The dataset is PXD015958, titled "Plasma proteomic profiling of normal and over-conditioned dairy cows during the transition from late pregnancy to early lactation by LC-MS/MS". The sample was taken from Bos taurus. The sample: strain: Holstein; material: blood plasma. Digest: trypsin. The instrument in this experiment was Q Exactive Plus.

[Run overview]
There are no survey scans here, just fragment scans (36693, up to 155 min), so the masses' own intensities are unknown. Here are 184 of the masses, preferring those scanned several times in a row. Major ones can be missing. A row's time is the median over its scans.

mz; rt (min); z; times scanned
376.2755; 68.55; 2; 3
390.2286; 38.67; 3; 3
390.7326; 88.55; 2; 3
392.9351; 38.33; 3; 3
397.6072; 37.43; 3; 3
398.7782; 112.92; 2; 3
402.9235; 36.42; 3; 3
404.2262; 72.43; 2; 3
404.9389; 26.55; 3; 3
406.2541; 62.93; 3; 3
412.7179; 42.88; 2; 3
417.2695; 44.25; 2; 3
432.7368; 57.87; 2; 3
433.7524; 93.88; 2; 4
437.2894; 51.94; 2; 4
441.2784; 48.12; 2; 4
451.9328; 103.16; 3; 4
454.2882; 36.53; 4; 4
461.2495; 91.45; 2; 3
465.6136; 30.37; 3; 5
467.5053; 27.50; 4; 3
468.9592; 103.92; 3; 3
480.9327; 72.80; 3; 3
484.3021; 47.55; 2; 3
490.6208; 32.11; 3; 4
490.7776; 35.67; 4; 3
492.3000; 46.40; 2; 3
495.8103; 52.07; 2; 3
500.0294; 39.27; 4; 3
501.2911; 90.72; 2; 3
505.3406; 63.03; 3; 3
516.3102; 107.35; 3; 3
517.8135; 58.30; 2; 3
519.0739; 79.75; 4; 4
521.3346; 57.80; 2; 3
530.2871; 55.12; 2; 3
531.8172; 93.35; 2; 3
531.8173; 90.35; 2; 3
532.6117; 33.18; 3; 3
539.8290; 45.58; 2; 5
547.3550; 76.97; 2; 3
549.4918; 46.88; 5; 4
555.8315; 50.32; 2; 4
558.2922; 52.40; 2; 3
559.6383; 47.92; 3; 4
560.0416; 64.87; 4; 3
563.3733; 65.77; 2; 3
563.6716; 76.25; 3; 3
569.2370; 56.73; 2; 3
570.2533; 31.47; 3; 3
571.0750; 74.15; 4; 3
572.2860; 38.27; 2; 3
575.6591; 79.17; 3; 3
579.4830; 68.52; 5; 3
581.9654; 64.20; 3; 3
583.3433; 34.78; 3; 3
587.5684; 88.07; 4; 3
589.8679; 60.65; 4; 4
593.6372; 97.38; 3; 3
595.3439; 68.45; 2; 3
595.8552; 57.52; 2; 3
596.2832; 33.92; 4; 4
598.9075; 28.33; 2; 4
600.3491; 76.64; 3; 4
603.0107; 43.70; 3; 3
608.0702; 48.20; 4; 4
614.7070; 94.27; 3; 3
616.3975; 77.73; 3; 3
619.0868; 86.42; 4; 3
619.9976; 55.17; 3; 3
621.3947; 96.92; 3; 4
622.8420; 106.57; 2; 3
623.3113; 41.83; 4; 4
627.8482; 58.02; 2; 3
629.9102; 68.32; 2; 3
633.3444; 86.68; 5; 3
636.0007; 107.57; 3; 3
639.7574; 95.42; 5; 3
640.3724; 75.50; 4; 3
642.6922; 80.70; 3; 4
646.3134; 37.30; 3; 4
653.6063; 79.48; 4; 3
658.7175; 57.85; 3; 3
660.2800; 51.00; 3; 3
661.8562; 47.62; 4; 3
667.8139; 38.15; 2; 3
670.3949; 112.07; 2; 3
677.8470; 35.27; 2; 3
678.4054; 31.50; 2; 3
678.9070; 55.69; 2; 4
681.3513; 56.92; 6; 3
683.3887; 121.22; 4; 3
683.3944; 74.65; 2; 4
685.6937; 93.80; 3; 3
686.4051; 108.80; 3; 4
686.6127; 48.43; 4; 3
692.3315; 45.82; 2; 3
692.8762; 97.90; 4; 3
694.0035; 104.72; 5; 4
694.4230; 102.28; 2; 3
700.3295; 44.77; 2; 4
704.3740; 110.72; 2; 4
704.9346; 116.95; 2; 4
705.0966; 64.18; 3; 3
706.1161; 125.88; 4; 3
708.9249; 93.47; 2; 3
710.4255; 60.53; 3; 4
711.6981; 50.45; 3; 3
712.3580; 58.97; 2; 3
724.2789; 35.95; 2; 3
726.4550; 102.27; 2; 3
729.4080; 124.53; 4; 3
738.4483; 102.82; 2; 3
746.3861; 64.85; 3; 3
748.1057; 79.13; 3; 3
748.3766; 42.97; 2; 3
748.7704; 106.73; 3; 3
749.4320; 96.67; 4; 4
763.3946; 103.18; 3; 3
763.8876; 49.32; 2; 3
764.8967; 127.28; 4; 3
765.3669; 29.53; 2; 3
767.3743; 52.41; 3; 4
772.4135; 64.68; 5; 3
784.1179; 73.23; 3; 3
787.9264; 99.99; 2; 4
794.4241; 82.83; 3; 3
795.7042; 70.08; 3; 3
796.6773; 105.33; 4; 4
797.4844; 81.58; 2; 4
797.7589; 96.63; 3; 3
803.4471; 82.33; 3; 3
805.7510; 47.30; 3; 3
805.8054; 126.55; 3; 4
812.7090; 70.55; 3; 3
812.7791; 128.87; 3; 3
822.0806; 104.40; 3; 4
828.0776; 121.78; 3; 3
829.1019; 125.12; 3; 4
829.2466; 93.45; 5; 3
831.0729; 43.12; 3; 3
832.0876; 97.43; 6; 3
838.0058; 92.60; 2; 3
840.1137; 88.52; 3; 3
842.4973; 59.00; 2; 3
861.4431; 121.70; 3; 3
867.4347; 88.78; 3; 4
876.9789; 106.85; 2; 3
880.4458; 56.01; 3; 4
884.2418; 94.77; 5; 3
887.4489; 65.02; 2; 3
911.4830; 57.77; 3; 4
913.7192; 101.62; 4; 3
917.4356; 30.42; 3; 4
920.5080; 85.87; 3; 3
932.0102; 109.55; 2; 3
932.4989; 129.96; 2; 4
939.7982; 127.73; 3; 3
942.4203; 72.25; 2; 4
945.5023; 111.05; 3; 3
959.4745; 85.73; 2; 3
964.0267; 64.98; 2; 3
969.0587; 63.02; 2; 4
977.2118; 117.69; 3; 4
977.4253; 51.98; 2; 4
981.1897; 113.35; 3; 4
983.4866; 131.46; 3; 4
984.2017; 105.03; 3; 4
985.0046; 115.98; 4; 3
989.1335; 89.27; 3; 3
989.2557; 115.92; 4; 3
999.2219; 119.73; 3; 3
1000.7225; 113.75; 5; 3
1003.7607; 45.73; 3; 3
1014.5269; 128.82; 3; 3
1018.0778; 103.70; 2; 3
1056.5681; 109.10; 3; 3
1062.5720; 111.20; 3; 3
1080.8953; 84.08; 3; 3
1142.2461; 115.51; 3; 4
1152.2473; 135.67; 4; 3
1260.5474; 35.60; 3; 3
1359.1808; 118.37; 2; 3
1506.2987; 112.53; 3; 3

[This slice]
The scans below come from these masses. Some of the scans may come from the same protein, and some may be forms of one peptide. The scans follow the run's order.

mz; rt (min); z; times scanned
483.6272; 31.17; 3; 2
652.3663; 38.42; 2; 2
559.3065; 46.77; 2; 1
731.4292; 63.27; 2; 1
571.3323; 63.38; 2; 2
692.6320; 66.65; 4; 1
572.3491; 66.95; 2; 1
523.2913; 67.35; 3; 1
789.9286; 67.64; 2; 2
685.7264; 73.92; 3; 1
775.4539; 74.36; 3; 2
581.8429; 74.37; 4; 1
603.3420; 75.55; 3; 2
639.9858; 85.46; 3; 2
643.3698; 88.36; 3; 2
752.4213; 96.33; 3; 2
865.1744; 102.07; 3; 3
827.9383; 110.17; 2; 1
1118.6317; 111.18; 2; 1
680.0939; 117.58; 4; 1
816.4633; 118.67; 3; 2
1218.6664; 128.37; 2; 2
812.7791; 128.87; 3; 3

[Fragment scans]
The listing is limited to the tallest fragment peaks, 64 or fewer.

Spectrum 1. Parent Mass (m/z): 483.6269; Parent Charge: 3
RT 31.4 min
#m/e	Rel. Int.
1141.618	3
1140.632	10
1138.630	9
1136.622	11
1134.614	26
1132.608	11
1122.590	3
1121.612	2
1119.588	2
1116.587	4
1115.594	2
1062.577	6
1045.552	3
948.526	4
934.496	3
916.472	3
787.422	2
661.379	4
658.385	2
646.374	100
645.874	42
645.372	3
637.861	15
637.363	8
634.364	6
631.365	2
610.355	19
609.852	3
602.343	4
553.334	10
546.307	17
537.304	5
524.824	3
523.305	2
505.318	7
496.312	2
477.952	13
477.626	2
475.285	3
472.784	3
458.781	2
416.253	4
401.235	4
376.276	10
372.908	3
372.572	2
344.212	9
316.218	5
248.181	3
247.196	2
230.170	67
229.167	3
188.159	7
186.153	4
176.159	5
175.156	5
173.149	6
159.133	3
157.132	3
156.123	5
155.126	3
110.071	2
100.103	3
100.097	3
Leading candidate: (+229.16)-NGGK(+229.16)EEK(+229.16)
Estimated confidence: 0.90
Protein: Complement C3 (C3, Q2UVX4)
Matched peaks: 376.276 is y1 +K(+229.16), 505.318 is y2 +E, 634.364 is y3 +E, 496.312 is y4++ +K(+229.16), 524.824 is y5++ +G, 553.334 is y6++ +G, 344.212 is b1 +(+229.16)-N, 401.235 is b2 +G, 472.784 is b5++ +GK(+229.16)E, 537.304 is b6++ +E, 316.218 is a1, 477.626 is p-H2O+++, 477.952 is p-NH3+++, 230.170 is whole tag

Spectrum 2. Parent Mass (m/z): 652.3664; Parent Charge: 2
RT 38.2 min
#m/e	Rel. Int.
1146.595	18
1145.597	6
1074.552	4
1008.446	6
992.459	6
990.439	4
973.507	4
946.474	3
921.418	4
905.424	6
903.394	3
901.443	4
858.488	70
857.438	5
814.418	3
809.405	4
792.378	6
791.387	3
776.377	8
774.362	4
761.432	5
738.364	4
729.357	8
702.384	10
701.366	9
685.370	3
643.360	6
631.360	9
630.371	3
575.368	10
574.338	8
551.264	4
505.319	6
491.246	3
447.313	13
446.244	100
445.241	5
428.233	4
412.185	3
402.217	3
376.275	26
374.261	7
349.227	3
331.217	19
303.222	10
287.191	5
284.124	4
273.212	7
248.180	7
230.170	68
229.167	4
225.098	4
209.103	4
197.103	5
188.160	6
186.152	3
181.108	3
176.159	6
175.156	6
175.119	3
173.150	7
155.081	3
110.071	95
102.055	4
Leading candidate: (+229.16)-TDPGEQAK(+229.16)
Estimated confidence: 0.99
Protein: Complement C3 (C3, Q2UVX4)
Matched peaks: 376.275 is y1 +K(+229.16), 447.313 is y2 +A, 575.368 is y3 +Q, 761.432 is y5 +GE, 858.488 is y6 +P, 973.507 is y7 +D, 331.217 is b1 +(+229.16)-T, 446.244 is b2 +D, 729.357 is b5 +PGE, 428.233 is b2-H2O, 303.222 is a1, 701.366 is a5, 643.360 is p-H2O++, 284.124 is internal-PGE, 102.055 is imm E, 230.170 is whole tag

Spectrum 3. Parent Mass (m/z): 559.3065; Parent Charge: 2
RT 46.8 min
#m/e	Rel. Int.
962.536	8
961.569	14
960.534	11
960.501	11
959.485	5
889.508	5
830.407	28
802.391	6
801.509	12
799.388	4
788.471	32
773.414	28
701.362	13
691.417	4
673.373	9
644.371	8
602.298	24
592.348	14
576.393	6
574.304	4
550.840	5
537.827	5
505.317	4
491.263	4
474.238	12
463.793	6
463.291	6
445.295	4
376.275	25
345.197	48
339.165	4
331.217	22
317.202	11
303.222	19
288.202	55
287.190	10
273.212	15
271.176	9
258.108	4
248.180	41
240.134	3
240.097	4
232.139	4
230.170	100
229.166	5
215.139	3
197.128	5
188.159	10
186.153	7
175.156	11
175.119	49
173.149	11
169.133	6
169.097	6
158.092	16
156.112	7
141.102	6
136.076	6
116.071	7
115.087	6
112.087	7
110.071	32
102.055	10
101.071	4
Leading candidate: (+229.16)-N(+0.98)EQVEIR
Estimated confidence: 0.99
Protein: Complement C3 (C3, Q2UVX4)
Matched peaks: 175.119 is y1 +R, 288.202 is y2 +I, 644.371 is y5 +QVE, 773.414 is y6 +E, 345.197 is b1 +(+229.16)-N(+0.98), 474.238 is b2 +E, 602.298 is b3 +Q, 701.362 is b4 +V, 830.407 is b5 +E, 158.092 is y1-NH3, 271.176 is y2-NH3, 317.202 is a1, 574.304 is a3, 673.373 is a4, 101.071 is imm Q, 102.055 is imm E, 112.087 is imm R-NH3, 230.170 is whole tag

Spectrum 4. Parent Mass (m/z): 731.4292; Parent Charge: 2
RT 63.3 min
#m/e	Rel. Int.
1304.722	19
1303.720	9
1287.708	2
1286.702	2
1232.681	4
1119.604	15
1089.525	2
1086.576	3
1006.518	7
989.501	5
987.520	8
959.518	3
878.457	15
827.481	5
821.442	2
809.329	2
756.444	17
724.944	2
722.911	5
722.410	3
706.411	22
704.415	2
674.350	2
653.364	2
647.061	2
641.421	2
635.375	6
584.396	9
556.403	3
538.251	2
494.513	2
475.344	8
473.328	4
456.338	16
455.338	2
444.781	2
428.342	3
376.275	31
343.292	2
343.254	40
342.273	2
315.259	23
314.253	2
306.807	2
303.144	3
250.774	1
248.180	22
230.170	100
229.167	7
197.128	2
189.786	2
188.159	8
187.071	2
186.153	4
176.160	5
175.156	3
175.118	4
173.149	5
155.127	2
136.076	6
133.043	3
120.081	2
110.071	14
Leading candidate: (+229.16)-ILQGDAC(+57.02)VK(+229.16)
Estimated confidence: 0.99
Protein: Complement C3 (C3, Q2UVX4)
Matched peaks: 376.275 is y1 +K(+229.16), 475.344 is y2 +V, 635.375 is y3 +C(+57.02), 706.411 is y4 +A, 821.442 is y5 +D, 878.457 is y6 +G, 1006.518 is y7 +Q, 1119.604 is y8 +L, 343.254 is b1 +(+229.16)-I, 456.338 is b2 +L, 584.396 is b3 +Q, 641.421 is b4 +G, 756.444 is b5 +D, 827.481 is b6 +A, 987.520 is b7 +C(+57.02), 1086.576 is b8 +V, 315.259 is a1, 428.342 is a2, 556.403 is a3, 959.518 is a7, 722.911 is p-NH3++, 187.071 is internal-DA, 133.043 is imm C(cam), 230.170 is whole tag

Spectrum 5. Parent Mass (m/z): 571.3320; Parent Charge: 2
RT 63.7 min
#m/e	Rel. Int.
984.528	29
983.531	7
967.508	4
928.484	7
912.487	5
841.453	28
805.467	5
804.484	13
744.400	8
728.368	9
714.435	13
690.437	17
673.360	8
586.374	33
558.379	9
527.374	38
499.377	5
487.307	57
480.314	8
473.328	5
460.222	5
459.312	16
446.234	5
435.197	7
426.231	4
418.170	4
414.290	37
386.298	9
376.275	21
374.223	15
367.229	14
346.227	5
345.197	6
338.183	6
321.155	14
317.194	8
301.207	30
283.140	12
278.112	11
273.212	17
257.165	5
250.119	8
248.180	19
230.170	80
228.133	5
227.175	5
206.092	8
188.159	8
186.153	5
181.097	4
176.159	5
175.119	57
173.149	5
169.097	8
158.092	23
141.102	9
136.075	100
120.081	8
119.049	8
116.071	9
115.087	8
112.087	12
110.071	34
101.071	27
Leading candidate: (+229.16)-AILYNYR
Estimated confidence: 0.99
Protein: Complement C3 (C3, Q2UVX4)
Matched peaks: 175.119 is y1 +R, 338.183 is y2 +Y, 728.368 is y5 +LYN, 841.453 is y6 +I, 301.207 is b1 +(+229.16)-A, 414.290 is b2 +I, 527.374 is b3 +L, 690.437 is b4 +Y, 804.484 is b5 +N, 158.092 is y1-NH3, 321.155 is y2-NH3, 435.197 is y3-NH3, 273.212 is a1, 386.298 is a2, 499.377 is a3, 227.175 is internal-IL, 250.119 is internal-YN-CO, 278.112 is internal-YN, 112.087 is imm R-NH3, 136.075 is imm Y, 230.170 is whole tag
Likely co-fragmented peptide: (+229.16)-GSLVQASPANLEAAR (3+, m/z 571.66): 317.194 is y3, 374.223 is b2, 446.234 is y4, 487.307 is b3, 586.374 is b4, 673.360 is y6, 714.435 is b5, 744.400 is y7, 928.484 is y9

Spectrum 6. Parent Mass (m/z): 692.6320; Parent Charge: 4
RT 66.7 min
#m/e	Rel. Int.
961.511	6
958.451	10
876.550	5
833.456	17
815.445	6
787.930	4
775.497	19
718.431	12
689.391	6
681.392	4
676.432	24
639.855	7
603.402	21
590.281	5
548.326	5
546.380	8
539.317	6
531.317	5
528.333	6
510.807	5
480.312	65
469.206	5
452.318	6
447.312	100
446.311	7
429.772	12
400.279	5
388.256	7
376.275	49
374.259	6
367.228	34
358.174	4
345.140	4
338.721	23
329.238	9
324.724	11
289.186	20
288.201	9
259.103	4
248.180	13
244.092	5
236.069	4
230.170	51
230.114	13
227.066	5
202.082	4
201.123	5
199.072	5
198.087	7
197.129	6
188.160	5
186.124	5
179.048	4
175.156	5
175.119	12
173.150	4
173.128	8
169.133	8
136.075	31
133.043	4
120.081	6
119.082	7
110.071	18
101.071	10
Leading candidate: unknown

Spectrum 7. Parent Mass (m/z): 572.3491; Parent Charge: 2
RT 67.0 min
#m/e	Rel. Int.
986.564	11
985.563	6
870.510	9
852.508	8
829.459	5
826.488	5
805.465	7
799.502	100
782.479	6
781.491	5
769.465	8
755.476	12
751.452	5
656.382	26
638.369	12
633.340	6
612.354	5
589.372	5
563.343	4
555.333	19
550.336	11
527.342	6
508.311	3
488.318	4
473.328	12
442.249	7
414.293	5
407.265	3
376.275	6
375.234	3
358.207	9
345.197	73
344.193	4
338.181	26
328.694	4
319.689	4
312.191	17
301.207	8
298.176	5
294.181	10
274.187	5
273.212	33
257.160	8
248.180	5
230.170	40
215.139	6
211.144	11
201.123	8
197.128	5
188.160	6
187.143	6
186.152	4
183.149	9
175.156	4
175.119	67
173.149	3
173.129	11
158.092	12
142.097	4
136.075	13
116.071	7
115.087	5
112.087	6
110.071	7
Leading candidate: (+229.16)-DPLTITVR
Estimated confidence: 0.99
Protein: Complement C3 (C3, Q2UVX4)
Matched peaks: 175.119 is y1 +R, 274.187 is y2 +V, 375.234 is y3 +T, 488.318 is y4 +I, 799.502 is y7 +PLT, 345.197 is b1 +(+229.16)-D, 442.249 is b2 +P, 555.333 is b3 +L, 656.382 is b4 +T, 769.465 is b5 +I, 870.510 is b6 +T, 158.092 is y1-NH3, 257.160 is y2-NH3, 358.207 is y3-NH3, 781.491 is y7-H2O, 782.479 is y7-NH3, 638.369 is b4-H2O, 751.452 is b5-H2O, 852.508 is b6-H2O, 527.342 is a3, 563.343 is p-H2O++, 173.129 is internal-TV-CO, 183.149 is internal-PL-CO, 187.143 is internal-LT-CO, 197.128 is internal-LT-H2O, 201.123 is internal-TV, 211.144 is internal-PL, 215.139 is internal-LT, 294.181 is internal-PLT-H2O, 312.191 is internal-PLT, 112.087 is imm R-NH3, 230.170 is whole tag

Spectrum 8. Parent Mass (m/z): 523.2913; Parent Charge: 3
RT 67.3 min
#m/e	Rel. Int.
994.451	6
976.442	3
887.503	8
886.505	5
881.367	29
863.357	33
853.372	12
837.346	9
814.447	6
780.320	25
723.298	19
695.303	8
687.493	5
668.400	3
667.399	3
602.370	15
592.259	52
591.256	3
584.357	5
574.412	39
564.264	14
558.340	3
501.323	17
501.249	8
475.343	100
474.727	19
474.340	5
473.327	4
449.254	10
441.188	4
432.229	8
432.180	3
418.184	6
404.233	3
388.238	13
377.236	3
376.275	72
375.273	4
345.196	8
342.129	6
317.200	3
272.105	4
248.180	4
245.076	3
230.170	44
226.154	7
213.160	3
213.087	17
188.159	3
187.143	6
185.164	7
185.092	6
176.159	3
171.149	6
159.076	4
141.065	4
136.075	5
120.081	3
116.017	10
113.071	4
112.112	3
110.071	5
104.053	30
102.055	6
Leading candidate: (+229.16)-DSC(+57.02)MGTLVVK(+229.16)
Estimated confidence: 0.99
Protein: Complement C3 (C3, Q2UVX4)
Matched peaks: 376.275 is y1 +K(+229.16), 475.343 is y2 +V, 574.412 is y3 +V, 687.493 is y4 +L, 345.196 is b1 +(+229.16)-D, 432.229 is b2 +S, 592.259 is b3 +C(+57.02), 723.298 is b4 +M, 780.320 is b5 +G, 881.367 is b6 +T, 994.451 is b7 +L, 863.357 is b6-H2O, 976.442 is b7-H2O, 317.200 is a1, 404.233 is a2, 564.264 is a3, 695.303 is a4, 853.372 is a6, 141.065 is internal-GT-H2O, 159.076 is internal-GT, 185.164 is internal-LV-CO, 213.160 is internal-LV, 104.053 is imm M, 230.170 is whole tag

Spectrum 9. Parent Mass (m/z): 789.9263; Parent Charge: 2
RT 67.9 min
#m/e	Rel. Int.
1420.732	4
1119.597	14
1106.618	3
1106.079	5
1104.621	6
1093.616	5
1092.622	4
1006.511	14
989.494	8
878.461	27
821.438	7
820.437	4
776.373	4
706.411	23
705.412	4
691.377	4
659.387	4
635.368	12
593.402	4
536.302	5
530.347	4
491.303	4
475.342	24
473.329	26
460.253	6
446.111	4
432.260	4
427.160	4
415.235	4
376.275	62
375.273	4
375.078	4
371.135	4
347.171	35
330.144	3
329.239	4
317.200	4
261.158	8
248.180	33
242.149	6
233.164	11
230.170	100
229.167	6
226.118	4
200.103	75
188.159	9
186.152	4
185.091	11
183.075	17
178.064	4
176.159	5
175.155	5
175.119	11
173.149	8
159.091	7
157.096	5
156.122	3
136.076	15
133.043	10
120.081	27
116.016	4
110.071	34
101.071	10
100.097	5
Relative to scan 4, this peptide measures about 116.99 Da heavier. Shared peaks include scan 4's y1, y2, y3, y4, y5, y6, y7 and y8. Moved by the same mass: that scan's b1 to 460.253 (b4 here).
Leading candidate: AQFILQGDAC(+57.02)VK(+229.16)
Estimated confidence: 0.99
Protein: Complement C3 (C3, Q2UVX4)
Matched peaks: 376.275 is y1 +K(+229.16), 475.342 is y2 +V, 635.368 is y3 +C(+57.02), 706.411 is y4 +A, 821.438 is y5 +D, 878.461 is y6 +G, 1006.511 is y7 +Q, 1119.597 is y8 +L, 200.103 is b2 +AQ, 347.171 is b3 +F, 460.253 is b4 +I, 989.494 is y7-NH3, 183.075 is b2-NH3, 330.144 is b3-NH3, 432.260 is a4, 233.164 is internal-FI-CO, 242.149 is internal-LQ, 261.158 is internal-FI, 101.071 is imm Q, 120.081 is imm F, 133.043 is imm C(cam), 230.170 is whole tag

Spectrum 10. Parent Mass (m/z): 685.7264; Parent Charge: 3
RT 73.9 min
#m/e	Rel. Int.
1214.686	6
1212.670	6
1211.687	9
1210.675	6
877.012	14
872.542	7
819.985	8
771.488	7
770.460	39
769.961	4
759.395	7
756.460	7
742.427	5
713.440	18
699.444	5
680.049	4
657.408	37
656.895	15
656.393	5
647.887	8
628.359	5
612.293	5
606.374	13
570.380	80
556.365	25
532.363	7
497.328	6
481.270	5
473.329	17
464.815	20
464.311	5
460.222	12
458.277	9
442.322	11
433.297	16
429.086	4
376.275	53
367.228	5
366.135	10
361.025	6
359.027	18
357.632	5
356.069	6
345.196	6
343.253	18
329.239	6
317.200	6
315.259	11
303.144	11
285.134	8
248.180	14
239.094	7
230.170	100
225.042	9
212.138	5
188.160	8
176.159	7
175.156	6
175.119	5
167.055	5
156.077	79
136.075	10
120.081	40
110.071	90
Leading candidate: (+229.16)-VELK(+229.16)PGETLNVNFH
Estimated confidence: 0.99
Protein: Complement C3 (C3, Q2UVX4)
Matched peaks: 156.077 is y1 +H, 303.144 is y2 +F, 329.239 is b1 +(+229.16)-V, 458.277 is b2 +E, 464.815 is b4++ +LK(+229.16), 606.374 is b7++ +PGE, 656.895 is b8++ +T, 713.440 is b9++ +L, 770.460 is b10++ +N, 819.985 is b11++ +V, 877.012 is b12++ +N, 285.134 is y2-H2O, 647.887 is b8-H2O++, 680.049 is p-NH3+++, 110.071 is imm H, 120.081 is imm F, 230.170 is whole tag

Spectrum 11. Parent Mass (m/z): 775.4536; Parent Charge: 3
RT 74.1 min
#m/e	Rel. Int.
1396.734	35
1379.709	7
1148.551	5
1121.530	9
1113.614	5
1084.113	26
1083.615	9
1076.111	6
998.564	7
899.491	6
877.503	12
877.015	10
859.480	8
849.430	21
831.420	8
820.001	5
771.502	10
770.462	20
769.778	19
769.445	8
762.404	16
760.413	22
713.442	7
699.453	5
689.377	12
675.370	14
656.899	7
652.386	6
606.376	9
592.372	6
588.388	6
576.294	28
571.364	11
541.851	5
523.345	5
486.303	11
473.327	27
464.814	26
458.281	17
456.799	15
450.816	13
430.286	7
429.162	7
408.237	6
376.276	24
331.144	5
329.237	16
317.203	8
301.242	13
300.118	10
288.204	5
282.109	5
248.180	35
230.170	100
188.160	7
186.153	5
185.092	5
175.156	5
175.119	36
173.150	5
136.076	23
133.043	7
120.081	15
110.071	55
Compared with scan 10, the neutral mass is about 269.18 Da heavier. Recurring here: that scan's b2, b4++, b7++, b8++, b9++, b10++, b11++ and b12++.
Leading candidate: (+229.16)-VELK(+229.16)PGETLNVNFHLR
Estimated confidence: 0.99
Protein: Complement C3 (C3, Q2UVX4)
Matched peaks: 175.119 is y1 +R, 288.204 is y2 +L, 899.491 is y7, 1113.614 is y9 +TL, 1396.734 is y12 +PGE, 877.503 is y13++ +K(+229.16), 998.564 is y15++ +EL, 329.237 is b1 +(+229.16)-V, 458.281 is b2 +E, 571.364 is b3 +L, 464.814 is b4++ +K(+229.16), 541.851 is b6++ +PG, 606.376 is b7++ +E, 656.899 is b8++ +T, 713.442 is b9++ +L, 770.462 is b10++ +N, 820.001 is b11++ +V, 877.015 is b12++ +N, 408.237 is y3-NH3, 1379.709 is y12-NH3, 301.242 is a1, 430.286 is a2, 769.445 is p-H2O+++, 769.778 is p-NH3+++, 110.071 is imm H, 120.081 is imm F, 230.170 is whole tag

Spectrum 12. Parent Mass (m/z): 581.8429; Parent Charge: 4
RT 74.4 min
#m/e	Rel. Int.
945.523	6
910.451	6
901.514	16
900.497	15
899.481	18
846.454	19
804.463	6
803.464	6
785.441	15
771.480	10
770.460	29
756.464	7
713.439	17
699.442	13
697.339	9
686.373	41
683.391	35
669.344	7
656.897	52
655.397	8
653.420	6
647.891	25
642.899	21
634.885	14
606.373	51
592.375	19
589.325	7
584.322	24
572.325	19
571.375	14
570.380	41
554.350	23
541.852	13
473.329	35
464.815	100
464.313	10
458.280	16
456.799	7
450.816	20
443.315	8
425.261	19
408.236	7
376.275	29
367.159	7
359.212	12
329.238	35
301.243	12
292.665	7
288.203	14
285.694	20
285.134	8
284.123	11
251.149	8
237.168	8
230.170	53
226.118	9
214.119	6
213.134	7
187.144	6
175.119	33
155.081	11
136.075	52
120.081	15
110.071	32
Same neutral mass as scan 11, in a different charge state and at about the same time. Recurring here: that scan's b6++, b7++, b8++, b9++, b10++, y1, y2 and y7.
Leading candidate: (+229.16)-VELK(+229.16)PGETLNVNFHLR
Estimated confidence: 0.99
Protein: Complement C3 (C3, Q2UVX4)
Matched peaks: 175.119 is y1 +R, 288.203 is y2 +L, 425.261 is y3 +H, 213.134 is y3++, 572.325 is y4 +F, 686.373 is y5 +N, 785.441 is y6 +V, 899.481 is y7 +N, 329.238 is b1 +(+229.16)-V, 458.280 is b2 +E, 464.815 is b4++ +LK(+229.16), 541.852 is b6++ +PG, 606.373 is b7++ +E, 656.897 is b8++ +T, 713.439 is b9++ +L, 770.460 is b10++ +N, 408.236 is y3-NH3, 669.344 is y5-NH3, 647.891 is b8-H2O++, 301.243 is a1, 155.081 is internal-PG, 214.119 is internal-NV, 251.149 is internal-HL, 284.123 is internal-PGE, 285.134 is internal-FH, 110.071 is imm H, 120.081 is imm F, 230.170 is whole tag

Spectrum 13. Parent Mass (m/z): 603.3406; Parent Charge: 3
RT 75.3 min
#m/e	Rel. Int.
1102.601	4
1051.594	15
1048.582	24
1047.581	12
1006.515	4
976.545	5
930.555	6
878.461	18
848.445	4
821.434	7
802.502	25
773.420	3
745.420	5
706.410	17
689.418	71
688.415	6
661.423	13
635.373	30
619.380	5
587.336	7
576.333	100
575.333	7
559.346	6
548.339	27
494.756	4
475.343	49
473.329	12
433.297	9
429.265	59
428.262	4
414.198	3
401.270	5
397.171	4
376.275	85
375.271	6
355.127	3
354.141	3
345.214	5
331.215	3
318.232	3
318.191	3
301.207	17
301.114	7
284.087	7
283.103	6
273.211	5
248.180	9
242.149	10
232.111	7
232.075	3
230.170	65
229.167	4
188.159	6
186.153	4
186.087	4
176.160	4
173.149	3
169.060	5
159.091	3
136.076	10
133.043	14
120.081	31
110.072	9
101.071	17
Relative to scan 9, this peptide measures about 229.16 Da heavier. Shared peaks include scan 9's y1, y2, y3, y4, y5, y6 and y7. Moved by the same mass: that scan's b2 to 429.265, b3 to 576.333, b4 to 689.418.
Leading candidate: (+229.16)-AQFILQGDAC(+57.02)VK(+229.16)
Estimated confidence: 0.99
Protein: Complement C3 (C3, Q2UVX4)
Matched peaks: 376.275 is y1 +K(+229.16), 475.343 is y2 +V, 635.373 is y3 +C(+57.02), 318.191 is y3++, 706.410 is y4 +A, 821.434 is y5 +D, 878.461 is y6 +G, 1006.515 is y7 +Q, 301.207 is b1 +(+229.16)-A, 429.265 is b2 +Q, 576.333 is b3 +F, 689.418 is b4 +I, 802.502 is b5 +L, 930.555 is b6 +Q, 1102.601 is b8 +GD, 494.756 is y7-H2O++, 273.211 is a1, 401.270 is a2, 548.339 is a3, 661.423 is a4, 186.087 is internal-QG, 232.075 is internal-AC(+57.02), 242.149 is internal-LQ, 301.114 is internal-QGD, 414.198 is internal-LQGD, 101.071 is imm Q, 120.081 is imm F, 133.043 is imm C(cam), 230.170 is whole tag

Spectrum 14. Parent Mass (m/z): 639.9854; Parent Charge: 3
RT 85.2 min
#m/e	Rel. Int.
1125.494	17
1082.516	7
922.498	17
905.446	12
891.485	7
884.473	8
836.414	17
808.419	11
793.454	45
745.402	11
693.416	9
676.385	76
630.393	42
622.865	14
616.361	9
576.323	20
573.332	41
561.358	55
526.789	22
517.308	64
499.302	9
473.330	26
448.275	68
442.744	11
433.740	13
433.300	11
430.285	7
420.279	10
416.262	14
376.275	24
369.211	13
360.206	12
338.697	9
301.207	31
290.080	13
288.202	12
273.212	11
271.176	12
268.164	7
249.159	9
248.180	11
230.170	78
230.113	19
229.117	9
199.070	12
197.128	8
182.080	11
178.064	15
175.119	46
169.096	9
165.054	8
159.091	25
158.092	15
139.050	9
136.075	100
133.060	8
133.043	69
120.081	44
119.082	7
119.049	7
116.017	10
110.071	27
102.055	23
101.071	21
Leading candidate: (+229.16)-AFLDC(+57.02)C(+57.02)EYITQLR
Estimated confidence: 0.99
Protein: Complement C3 (C3, Q2UVX4)
Matched peaks: 175.119 is y1 +R, 288.202 is y2 +L, 416.262 is y3 +Q, 517.308 is y4 +T, 630.393 is y5 +I, 793.454 is y6 +Y, 922.498 is y7 +E, 301.207 is b1 +(+229.16)-A, 448.275 is b2 +F, 561.358 is b3 +L, 676.385 is b4 +D, 836.414 is b5 +C(+57.02), 1125.494 is b7 +C(+57.02)E, 158.092 is y1-NH3, 271.176 is y2-NH3, 499.302 is y4-H2O, 273.212 is a1, 420.279 is a2, 808.419 is a5, 229.117 is internal-LD, 230.113 is internal-TQ, 290.080 is internal-C(+57.02)E, 101.071 is imm Q, 102.055 is imm E, 120.081 is imm F, 133.043 is imm C(cam), 136.075 is imm Y, 230.170 is whole tag

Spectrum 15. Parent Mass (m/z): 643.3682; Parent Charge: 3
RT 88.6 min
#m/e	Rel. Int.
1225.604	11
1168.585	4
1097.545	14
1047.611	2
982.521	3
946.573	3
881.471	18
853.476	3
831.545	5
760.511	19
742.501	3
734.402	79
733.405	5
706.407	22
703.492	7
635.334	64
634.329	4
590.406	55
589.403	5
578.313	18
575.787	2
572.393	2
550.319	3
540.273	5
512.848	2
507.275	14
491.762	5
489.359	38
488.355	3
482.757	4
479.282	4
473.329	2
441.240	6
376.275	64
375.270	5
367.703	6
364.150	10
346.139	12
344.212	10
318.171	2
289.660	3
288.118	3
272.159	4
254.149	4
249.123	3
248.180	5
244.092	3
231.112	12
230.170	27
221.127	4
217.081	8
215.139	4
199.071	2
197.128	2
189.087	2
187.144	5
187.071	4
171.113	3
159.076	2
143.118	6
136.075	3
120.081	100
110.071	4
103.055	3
Leading candidate: (+229.16)-NYAGVFTDAGLTLK(+229.16)
Estimated confidence: 0.99
Protein: Complement C3 (C3, Q2UVX4)
Matched peaks: 376.275 is y1 +K(+229.16), 489.359 is y2 +L, 590.406 is y3 +T, 703.492 is y4 +L, 760.511 is y5 +G, 831.545 is y6 +A, 946.573 is y7 +D, 344.212 is b1 +(+229.16)-N, 507.275 is b2 +Y, 578.313 is b3 +A, 635.334 is b4 +G, 734.402 is b5 +V, 881.471 is b6 +F, 982.521 is b7 +T, 1097.545 is b8 +D, 1168.585 is b9 +A, 1225.604 is b10 +G, 572.393 is y3-H2O, 742.501 is y5-H2O, 479.282 is a2, 550.319 is a3, 706.407 is a5, 853.476 is a6, 143.118 is internal-GL-CO, 159.076 is internal-DA-CO, 171.113 is internal-GL, 187.071 is internal-DA, 187.144 is internal-LT-CO, 189.087 is internal-TD-CO, 197.128 is internal-LT-H2O, 199.071 is internal-TD-H2O, 215.139 is internal-LT, 217.081 is internal-TD, 221.127 is internal-FT-CO, 231.112 is internal-FT-H2O, 244.092 is internal-DAG, 249.123 is internal-FT, 254.149 is internal-GLT-H2O, 272.159 is internal-GLT, 288.118 is internal-TDA, 346.139 is internal-FTD-H2O, 364.150 is internal-FTD, 120.081 is imm F, 136.075 is imm Y, 230.170 is whole tag

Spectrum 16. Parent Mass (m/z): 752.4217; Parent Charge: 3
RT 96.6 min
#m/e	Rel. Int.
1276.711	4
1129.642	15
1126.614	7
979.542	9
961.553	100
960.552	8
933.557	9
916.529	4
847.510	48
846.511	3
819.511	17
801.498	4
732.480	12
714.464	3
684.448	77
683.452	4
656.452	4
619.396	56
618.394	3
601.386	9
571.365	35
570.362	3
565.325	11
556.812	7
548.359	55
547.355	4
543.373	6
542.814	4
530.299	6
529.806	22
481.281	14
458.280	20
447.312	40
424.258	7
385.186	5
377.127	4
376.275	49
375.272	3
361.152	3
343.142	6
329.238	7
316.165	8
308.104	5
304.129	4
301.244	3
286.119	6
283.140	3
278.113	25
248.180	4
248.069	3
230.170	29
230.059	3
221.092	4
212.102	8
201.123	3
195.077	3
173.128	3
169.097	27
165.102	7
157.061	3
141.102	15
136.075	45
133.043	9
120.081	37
Leading candidate: (+229.16)-VELLYNPAFC(+57.02)SLATAK(+229.16)
Estimated confidence: 0.99
Protein: Complement C3 (C3, Q2UVX4)
Matched peaks: 376.275 is y1 +K(+229.16), 447.312 is y2 +A, 548.359 is y3 +T, 619.396 is y4 +A, 732.480 is y5 +L, 819.511 is y6 +S, 979.542 is y7 +C(+57.02), 1126.614 is y8 +F, 329.238 is b1 +(+229.16)-V, 458.280 is b2 +E, 571.365 is b3 +L, 684.448 is b4 +L, 847.510 is b5 +Y, 961.553 is b6 +N, 1129.642 is b8 +PA, 1276.711 is b9 +F, 601.386 is y4-H2O, 714.464 is y5-H2O, 801.498 is y6-H2O, 301.244 is a1, 543.373 is a3, 656.452 is a4, 933.557 is a6, 141.102 is internal-PA-CO, 169.097 is internal-PA, 173.128 is internal-SL-CO, 201.123 is internal-SL, 212.102 is internal-NP, 230.059 is internal-C(+57.02)S-H2O, 248.069 is internal-C(+57.02)S, 278.113 is internal-YN, 283.140 is internal-NPA, 308.104 is internal-FC(+57.02), 316.165 is internal-PAF, 343.142 is internal-C(+57.02)SL-H2O, 361.152 is internal-C(+57.02)SL, 120.081 is imm F, 133.043 is imm C(cam), 136.075 is imm Y, 230.170 is whole tag

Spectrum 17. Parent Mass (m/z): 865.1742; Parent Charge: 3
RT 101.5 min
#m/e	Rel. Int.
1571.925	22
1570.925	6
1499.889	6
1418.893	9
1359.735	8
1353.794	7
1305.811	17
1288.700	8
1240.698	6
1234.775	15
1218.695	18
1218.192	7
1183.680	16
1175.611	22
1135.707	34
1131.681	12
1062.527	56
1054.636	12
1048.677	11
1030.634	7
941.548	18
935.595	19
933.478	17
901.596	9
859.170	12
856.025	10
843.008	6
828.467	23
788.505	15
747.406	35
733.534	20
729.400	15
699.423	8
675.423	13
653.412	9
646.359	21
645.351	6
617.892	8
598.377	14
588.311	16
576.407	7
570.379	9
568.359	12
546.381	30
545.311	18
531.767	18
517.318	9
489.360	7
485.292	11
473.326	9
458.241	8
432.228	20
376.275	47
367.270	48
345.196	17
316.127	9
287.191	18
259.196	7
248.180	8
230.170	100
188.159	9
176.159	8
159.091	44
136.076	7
Leading candidate: (+229.16)-DSITTWEILAVSLSDK(+229.16)K(+229.16)
Estimated confidence: 0.99
Protein: Complement C3 (C3, Q2UVX4)
Matched peaks: 376.275 is y1 +K(+229.16), 733.534 is y2 +K(+229.16), 367.270 is y2++, 935.595 is y4 +SD, 1048.677 is y5 +L, 1135.707 is y6 +S, 568.359 is y6++, 1234.775 is y7 +V, 617.892 is y7++, 1305.811 is y8 +A, 653.412 is y8++, 1418.893 is y9 +L, 345.196 is b1 +(+229.16)-D, 432.228 is b2 +S, 545.311 is b3 +I, 646.359 is b4 +T, 747.406 is b5 +T, 933.478 is b6 +W, 1062.527 is b7 +E, 1175.611 is b8 +I, 1288.700 is b9 +L, 1359.735 is b10 +A, 729.400 is b5-H2O, 517.318 is a3, 859.170 is p-H2O+++, 316.127 is internal-WE, 159.091 is imm W, 230.170 is whole tag
Likely co-fragmented peptide: (+229.16)-GPTLTEILEGLK(+229.16) (2+, m/z 865.03): 485.292 is b3, 489.360 is y2, 546.381 is y3, 598.377 is b4, 675.423 is y4, 699.423 is b5, 788.505 is y5, 828.467 is b6, 901.596 is y6, 941.548 is b7, 1030.634 is y7, 1054.636 is b8, 1131.681 is y8, 1183.680 is b9, 1240.698 is b10

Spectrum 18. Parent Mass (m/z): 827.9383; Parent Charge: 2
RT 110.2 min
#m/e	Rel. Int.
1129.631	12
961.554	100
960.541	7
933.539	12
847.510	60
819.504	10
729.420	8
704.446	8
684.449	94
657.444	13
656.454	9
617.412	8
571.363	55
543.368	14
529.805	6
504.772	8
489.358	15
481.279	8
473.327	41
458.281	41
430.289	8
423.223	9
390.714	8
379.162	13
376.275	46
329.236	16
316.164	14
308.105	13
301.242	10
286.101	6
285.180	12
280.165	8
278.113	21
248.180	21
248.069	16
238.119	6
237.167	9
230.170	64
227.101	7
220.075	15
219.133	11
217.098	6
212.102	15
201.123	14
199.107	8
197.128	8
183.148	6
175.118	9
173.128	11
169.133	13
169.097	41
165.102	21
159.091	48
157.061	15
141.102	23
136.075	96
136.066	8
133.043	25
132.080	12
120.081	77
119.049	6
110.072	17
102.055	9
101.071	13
Against scan 16, the neutral mass is about 600.38 Da lighter. Shared peaks include scan 16's b1, b2, b3, b4, b5, b6 and b8. Moved by the same mass: that scan's y6 to 219.133 (y2 here), y7 to 379.162 (y3 here).
Leading candidate: (+229.16)-VELLYNPAFC(+57.02)SL
Estimated confidence: 0.99
Protein: Complement C3 (C3, Q2UVX4)
Matched peaks: 219.133 is y2 +SL, 379.162 is y3 +C(+57.02), 329.236 is b1 +(+229.16)-V, 458.281 is b2 +E, 571.363 is b3 +L, 684.449 is b4 +L, 847.510 is b5 +Y, 961.554 is b6 +N, 1129.631 is b8 +PA, 201.123 is y2-H2O, 301.242 is a1, 430.289 is a2, 543.368 is a3, 656.454 is a4, 141.102 is internal-PA-CO, 169.097 is internal-PA, 212.102 is internal-NP, 220.075 is internal-C(+57.02)S-CO, 248.069 is internal-C(+57.02)S, 278.113 is internal-YN, 308.105 is internal-FC(+57.02), 316.164 is internal-PAF, 102.055 is imm E, 120.081 is imm F, 133.043 is imm C(cam), 136.075 is imm Y, 230.170 is whole tag

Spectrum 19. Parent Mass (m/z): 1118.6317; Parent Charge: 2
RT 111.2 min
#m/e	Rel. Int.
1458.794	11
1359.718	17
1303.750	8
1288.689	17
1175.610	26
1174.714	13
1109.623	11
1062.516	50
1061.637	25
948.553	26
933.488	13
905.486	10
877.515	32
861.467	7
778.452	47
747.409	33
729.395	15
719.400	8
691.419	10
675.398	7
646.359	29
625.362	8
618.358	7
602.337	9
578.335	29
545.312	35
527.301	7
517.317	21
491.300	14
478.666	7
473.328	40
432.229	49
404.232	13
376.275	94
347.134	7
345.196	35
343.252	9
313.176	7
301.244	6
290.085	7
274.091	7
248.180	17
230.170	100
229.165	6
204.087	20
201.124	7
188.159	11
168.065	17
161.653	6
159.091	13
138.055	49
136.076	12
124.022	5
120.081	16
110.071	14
Against scan 17, the neutral mass is about 357.25 Da lighter. The peaks in common include scan 17's b4, b5, b6, b7, b8, b9, b10 and y1. Moved by the same mass: scan 17's y4 to 578.335 (y3 here), y5 to 691.419 (y4 here), y6 to 778.452 (y5 here), y7 to 877.515 (y6 here), y8 to 948.553 (y7 here).
Leading candidate: (+229.16)-DSITTWEILAVSLSDK(+229.16)
Estimated confidence: 0.99
Protein: Complement C3 (C3, Q2UVX4)
Matched peaks: 376.275 is y1 +K(+229.16), 491.300 is y2 +D, 578.335 is y3 +S, 691.419 is y4 +L, 778.452 is y5 +S, 877.515 is y6 +V, 948.553 is y7 +A, 1061.637 is y8 +L, 1174.714 is y9 +I, 1303.750 is y10 +E, 345.196 is b1 +(+229.16)-D, 432.229 is b2 +S, 545.312 is b3 +I, 646.359 is b4 +T, 747.409 is b5 +T, 933.488 is b6 +W, 1062.516 is b7 +E, 1175.610 is b8 +I, 1288.689 is b9 +L, 1359.718 is b10 +A, 1458.794 is b11 +V, 527.301 is b3-H2O, 729.395 is b5-H2O, 404.232 is a2, 517.317 is a3, 905.486 is a6, 1109.623 is p-H2O++, 201.124 is internal-SI, 159.091 is imm W, 230.170 is whole tag

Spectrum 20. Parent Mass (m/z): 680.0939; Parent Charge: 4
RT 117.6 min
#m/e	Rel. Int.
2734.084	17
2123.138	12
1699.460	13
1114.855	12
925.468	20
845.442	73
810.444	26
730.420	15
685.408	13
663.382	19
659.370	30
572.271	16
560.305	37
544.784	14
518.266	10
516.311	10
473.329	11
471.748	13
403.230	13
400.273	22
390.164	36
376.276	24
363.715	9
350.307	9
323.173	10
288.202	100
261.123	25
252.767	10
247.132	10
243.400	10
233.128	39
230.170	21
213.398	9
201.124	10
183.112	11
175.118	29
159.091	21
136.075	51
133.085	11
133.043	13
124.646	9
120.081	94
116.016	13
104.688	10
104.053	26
Leading candidate: (+229.16)-GIC(+57.02)VADPYEVTVMQDFFIDLR
Estimated confidence: 0.99
Protein: Complement C3 (C3, Q2UVX4)
Matched peaks: 175.118 is y1 +R, 288.202 is y2 +L, 403.230 is y3 +D, 516.311 is y4 +I, 663.382 is y5 +F, 810.444 is y6 +F, 925.468 is y7 +D, 400.273 is b2 +(+229.16)-GI, 560.305 is b3 +C(+57.02), 659.370 is b4 +V, 730.420 is b5 +A, 845.442 is b6 +D, 518.266 is y8-H2O++, 183.112 is internal-VT-H2O, 201.124 is internal-VT, 233.128 is internal-PY-CO, 261.123 is internal-PY, 390.164 is internal-PYE, 104.053 is imm M, 120.081 is imm F, 133.043 is imm C(cam), 136.075 is imm Y, 230.170 is whole tag

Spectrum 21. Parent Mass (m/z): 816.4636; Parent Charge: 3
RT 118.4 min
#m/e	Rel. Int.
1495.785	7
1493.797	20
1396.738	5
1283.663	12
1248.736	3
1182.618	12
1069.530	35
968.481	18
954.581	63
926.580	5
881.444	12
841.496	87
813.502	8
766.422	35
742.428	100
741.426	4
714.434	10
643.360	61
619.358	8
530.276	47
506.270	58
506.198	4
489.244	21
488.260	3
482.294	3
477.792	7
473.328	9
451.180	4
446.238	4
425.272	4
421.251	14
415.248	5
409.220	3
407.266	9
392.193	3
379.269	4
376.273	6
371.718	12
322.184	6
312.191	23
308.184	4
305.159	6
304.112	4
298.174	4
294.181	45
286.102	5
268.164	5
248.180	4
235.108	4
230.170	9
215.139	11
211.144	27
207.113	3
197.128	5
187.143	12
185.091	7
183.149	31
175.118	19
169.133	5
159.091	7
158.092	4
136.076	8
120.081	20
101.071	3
Leading candidate: (+229.16)-GQDLVVLPLTITSDFIPSFR
Estimated confidence: 0.99
Protein: Complement C3 (C3, Q2UVX4)
Matched peaks: 175.118 is y1 +R, 322.184 is y2 +F, 409.220 is y3 +S, 506.270 is y4 +P, 619.358 is y5 +I, 766.422 is y6 +F, 881.444 is y7 +D, 968.481 is y8 +S, 1069.530 is y9 +T, 1182.618 is y10 +I, 1283.663 is y11 +T, 1396.738 is y12 +L, 1493.797 is y13 +P, 415.248 is b2 +(+229.16)-GQ, 530.276 is b3 +D, 643.360 is b4 +L, 742.428 is b5 +V, 841.496 is b6 +V, 954.581 is b7 +L, 158.092 is y1-NH3, 305.159 is y2-NH3, 392.193 is y3-NH3, 488.260 is y4-H2O, 489.244 is y4-NH3, 1248.736 is b10-NH3, 714.434 is a5, 813.502 is a6, 926.580 is a7, 183.149 is internal-LP-CO, 185.091 is internal-PS, 187.143 is internal-LT-CO, 197.128 is internal-LT-H2O, 207.113 is internal-SF-CO, 211.144 is internal-LP, 215.139 is internal-LT, 235.108 is internal-SF, 286.102 is internal-TSD-H2O, 294.181 is internal-PLT-H2O, 298.174 is internal-IPS, 304.112 is internal-TSD, 312.191 is internal-PLT, 425.272 is internal-LPLT, 451.180 is internal-TSDF, 101.071 is imm Q, 120.081 is imm F, 230.170 is whole tag

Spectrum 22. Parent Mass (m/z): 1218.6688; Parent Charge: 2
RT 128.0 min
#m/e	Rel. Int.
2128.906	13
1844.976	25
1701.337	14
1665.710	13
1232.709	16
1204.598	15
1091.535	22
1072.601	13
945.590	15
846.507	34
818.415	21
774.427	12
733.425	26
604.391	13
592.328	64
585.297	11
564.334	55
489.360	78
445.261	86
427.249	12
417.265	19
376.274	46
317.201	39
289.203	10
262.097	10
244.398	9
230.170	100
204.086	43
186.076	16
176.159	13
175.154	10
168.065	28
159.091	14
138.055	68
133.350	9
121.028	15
Leading candidate: (+229.16)-SQFPESWLWTVIEDLK(+229.16)
Estimated confidence: 0.99
Protein: Complement C3 (C3, Q2UVX4)
Matched peaks: 376.274 is y1 +K(+229.16), 489.360 is y2 +L, 604.391 is y3 +D, 733.425 is y4 +E, 846.507 is y5 +I, 945.590 is y6 +V, 1232.709 is y8 +WT, 1844.976 is y13, 317.201 is b1 +(+229.16)-S, 445.261 is b2 +Q, 592.328 is b3 +F, 818.415 is b5 +PE, 1091.535 is b7 +SW, 1204.598 is b8 +L, 427.249 is b2-H2O, 289.203 is a1, 417.265 is a2, 564.334 is a3, 159.091 is imm W, 230.170 is whole tag

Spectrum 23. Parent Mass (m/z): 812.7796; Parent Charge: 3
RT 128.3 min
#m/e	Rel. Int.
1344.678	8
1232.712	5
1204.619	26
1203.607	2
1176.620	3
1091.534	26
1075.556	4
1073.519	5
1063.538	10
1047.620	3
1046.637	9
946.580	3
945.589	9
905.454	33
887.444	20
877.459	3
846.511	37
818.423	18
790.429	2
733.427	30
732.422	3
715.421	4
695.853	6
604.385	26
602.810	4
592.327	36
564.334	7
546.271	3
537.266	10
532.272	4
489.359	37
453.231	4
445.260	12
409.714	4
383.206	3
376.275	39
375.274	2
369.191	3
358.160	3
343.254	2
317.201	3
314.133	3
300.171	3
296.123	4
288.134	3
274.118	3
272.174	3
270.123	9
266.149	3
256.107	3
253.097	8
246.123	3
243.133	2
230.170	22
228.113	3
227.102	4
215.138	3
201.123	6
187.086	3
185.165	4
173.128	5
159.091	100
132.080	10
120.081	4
The same neutral mass as scan 22, at another charge and at about the same time. The peaks in common include that scan's b8, y1, y2, y3, y4, y5, y6 and y8.
Leading candidate: (+229.16)-SQFPESWLWTVIEDLK(+229.16)
Estimated confidence: 0.99
Protein: Complement C3 (C3, Q2UVX4)
Matched peaks: 376.275 is y1 +K(+229.16), 489.359 is y2 +L, 604.385 is y3 +D, 733.427 is y4 +E, 846.511 is y5 +I, 945.589 is y6 +V, 1046.637 is y7 +T, 1232.712 is y8 +W, 317.201 is b1 +(+229.16)-S, 445.260 is b2 +Q, 592.327 is b3 +F, 818.423 is b5 +PE, 905.454 is b6 +S, 1091.534 is b7 +W, 1204.619 is b8 +L, 715.421 is y4-H2O, 887.444 is b6-H2O, 1073.519 is b7-H2O, 564.334 is a3, 790.429 is a5, 877.459 is a6, 1063.538 is a7, 1176.620 is a8, 173.128 is internal-TV-CO, 201.123 is internal-TV, 215.138 is internal-IE-CO, 227.102 is internal-PE, 243.133 is internal-IE, 246.123 is internal-SW-CO, 256.107 is internal-SW-H2O, 270.123 is internal-WT-H2O, 272.174 is internal-WL-CO, 274.118 is internal-SW, 288.134 is internal-WT, 296.123 is internal-PES-H2O, 300.171 is internal-WL, 314.133 is internal-PES, 358.160 is internal-IED, 120.081 is imm F, 159.091 is imm W, 230.170 is whole tag

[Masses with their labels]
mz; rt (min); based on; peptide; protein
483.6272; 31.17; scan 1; (+229.16)-NGGK(+229.16)EEK(+229.16); C3
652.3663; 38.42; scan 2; (+229.16)-TDPGEQAK(+229.16); C3
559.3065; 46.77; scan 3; (+229.16)-N(+0.98)EQVEIR; C3
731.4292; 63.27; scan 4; (+229.16)-ILQGDAC(+57.02)VK(+229.16); C3
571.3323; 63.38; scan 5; (+229.16)-AILYNYR; C3
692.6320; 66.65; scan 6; unassigned; -
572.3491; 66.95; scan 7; (+229.16)-DPLTITVR; C3
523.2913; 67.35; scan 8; (+229.16)-DSC(+57.02)MGTLVVK(+229.16); C3
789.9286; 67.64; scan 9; AQFILQGDAC(+57.02)VK(+229.16); C3
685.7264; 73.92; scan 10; (+229.16)-VELK(+229.16)PGETLNVNFH; C3
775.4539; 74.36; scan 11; (+229.16)-VELK(+229.16)PGETLNVNFHLR; C3
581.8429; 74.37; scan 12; (+229.16)-VELK(+229.16)PGETLNVNFHLR; C3
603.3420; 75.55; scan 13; (+229.16)-AQFILQGDAC(+57.02)VK(+229.16); C3
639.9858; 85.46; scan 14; (+229.16)-AFLDC(+57.02)C(+57.02)EYITQLR; C3
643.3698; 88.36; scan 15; (+229.16)-NYAGVFTDAGLTLK(+229.16); C3
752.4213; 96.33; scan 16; (+229.16)-VELLYNPAFC(+57.02)SLATAK(+229.16); C3
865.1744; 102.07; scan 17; (+229.16)-DSITTWEILAVSLSDK(+229.16)K(+229.16); C3
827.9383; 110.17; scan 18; (+229.16)-VELLYNPAFC(+57.02)SL; C3
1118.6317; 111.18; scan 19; (+229.16)-DSITTWEILAVSLSDK(+229.16); C3
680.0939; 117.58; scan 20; (+229.16)-GIC(+57.02)VADPYEVTVMQDFFIDLR; C3
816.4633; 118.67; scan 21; (+229.16)-GQDLVVLPLTITSDFIPSFR; C3
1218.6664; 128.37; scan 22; (+229.16)-SQFPESWLWTVIEDLK(+229.16); C3
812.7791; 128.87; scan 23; (+229.16)-SQFPESWLWTVIEDLK(+229.16); C3

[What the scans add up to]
- Scans 1, 2, 3, 4, 5, 7, 8, 9, 10, 11, 12, 13, 14, 15, 16, 17, 18, 19, 20, 21, 22 and 23: 19 peptides of Complement C3 (C3, Q2UVX4). These scans cover residues 416-423, 461-484, 509-528, 555-571, 632-645, 709-733, 763-778, 796-833, 841-854 and 863-878 of its 1661 residues.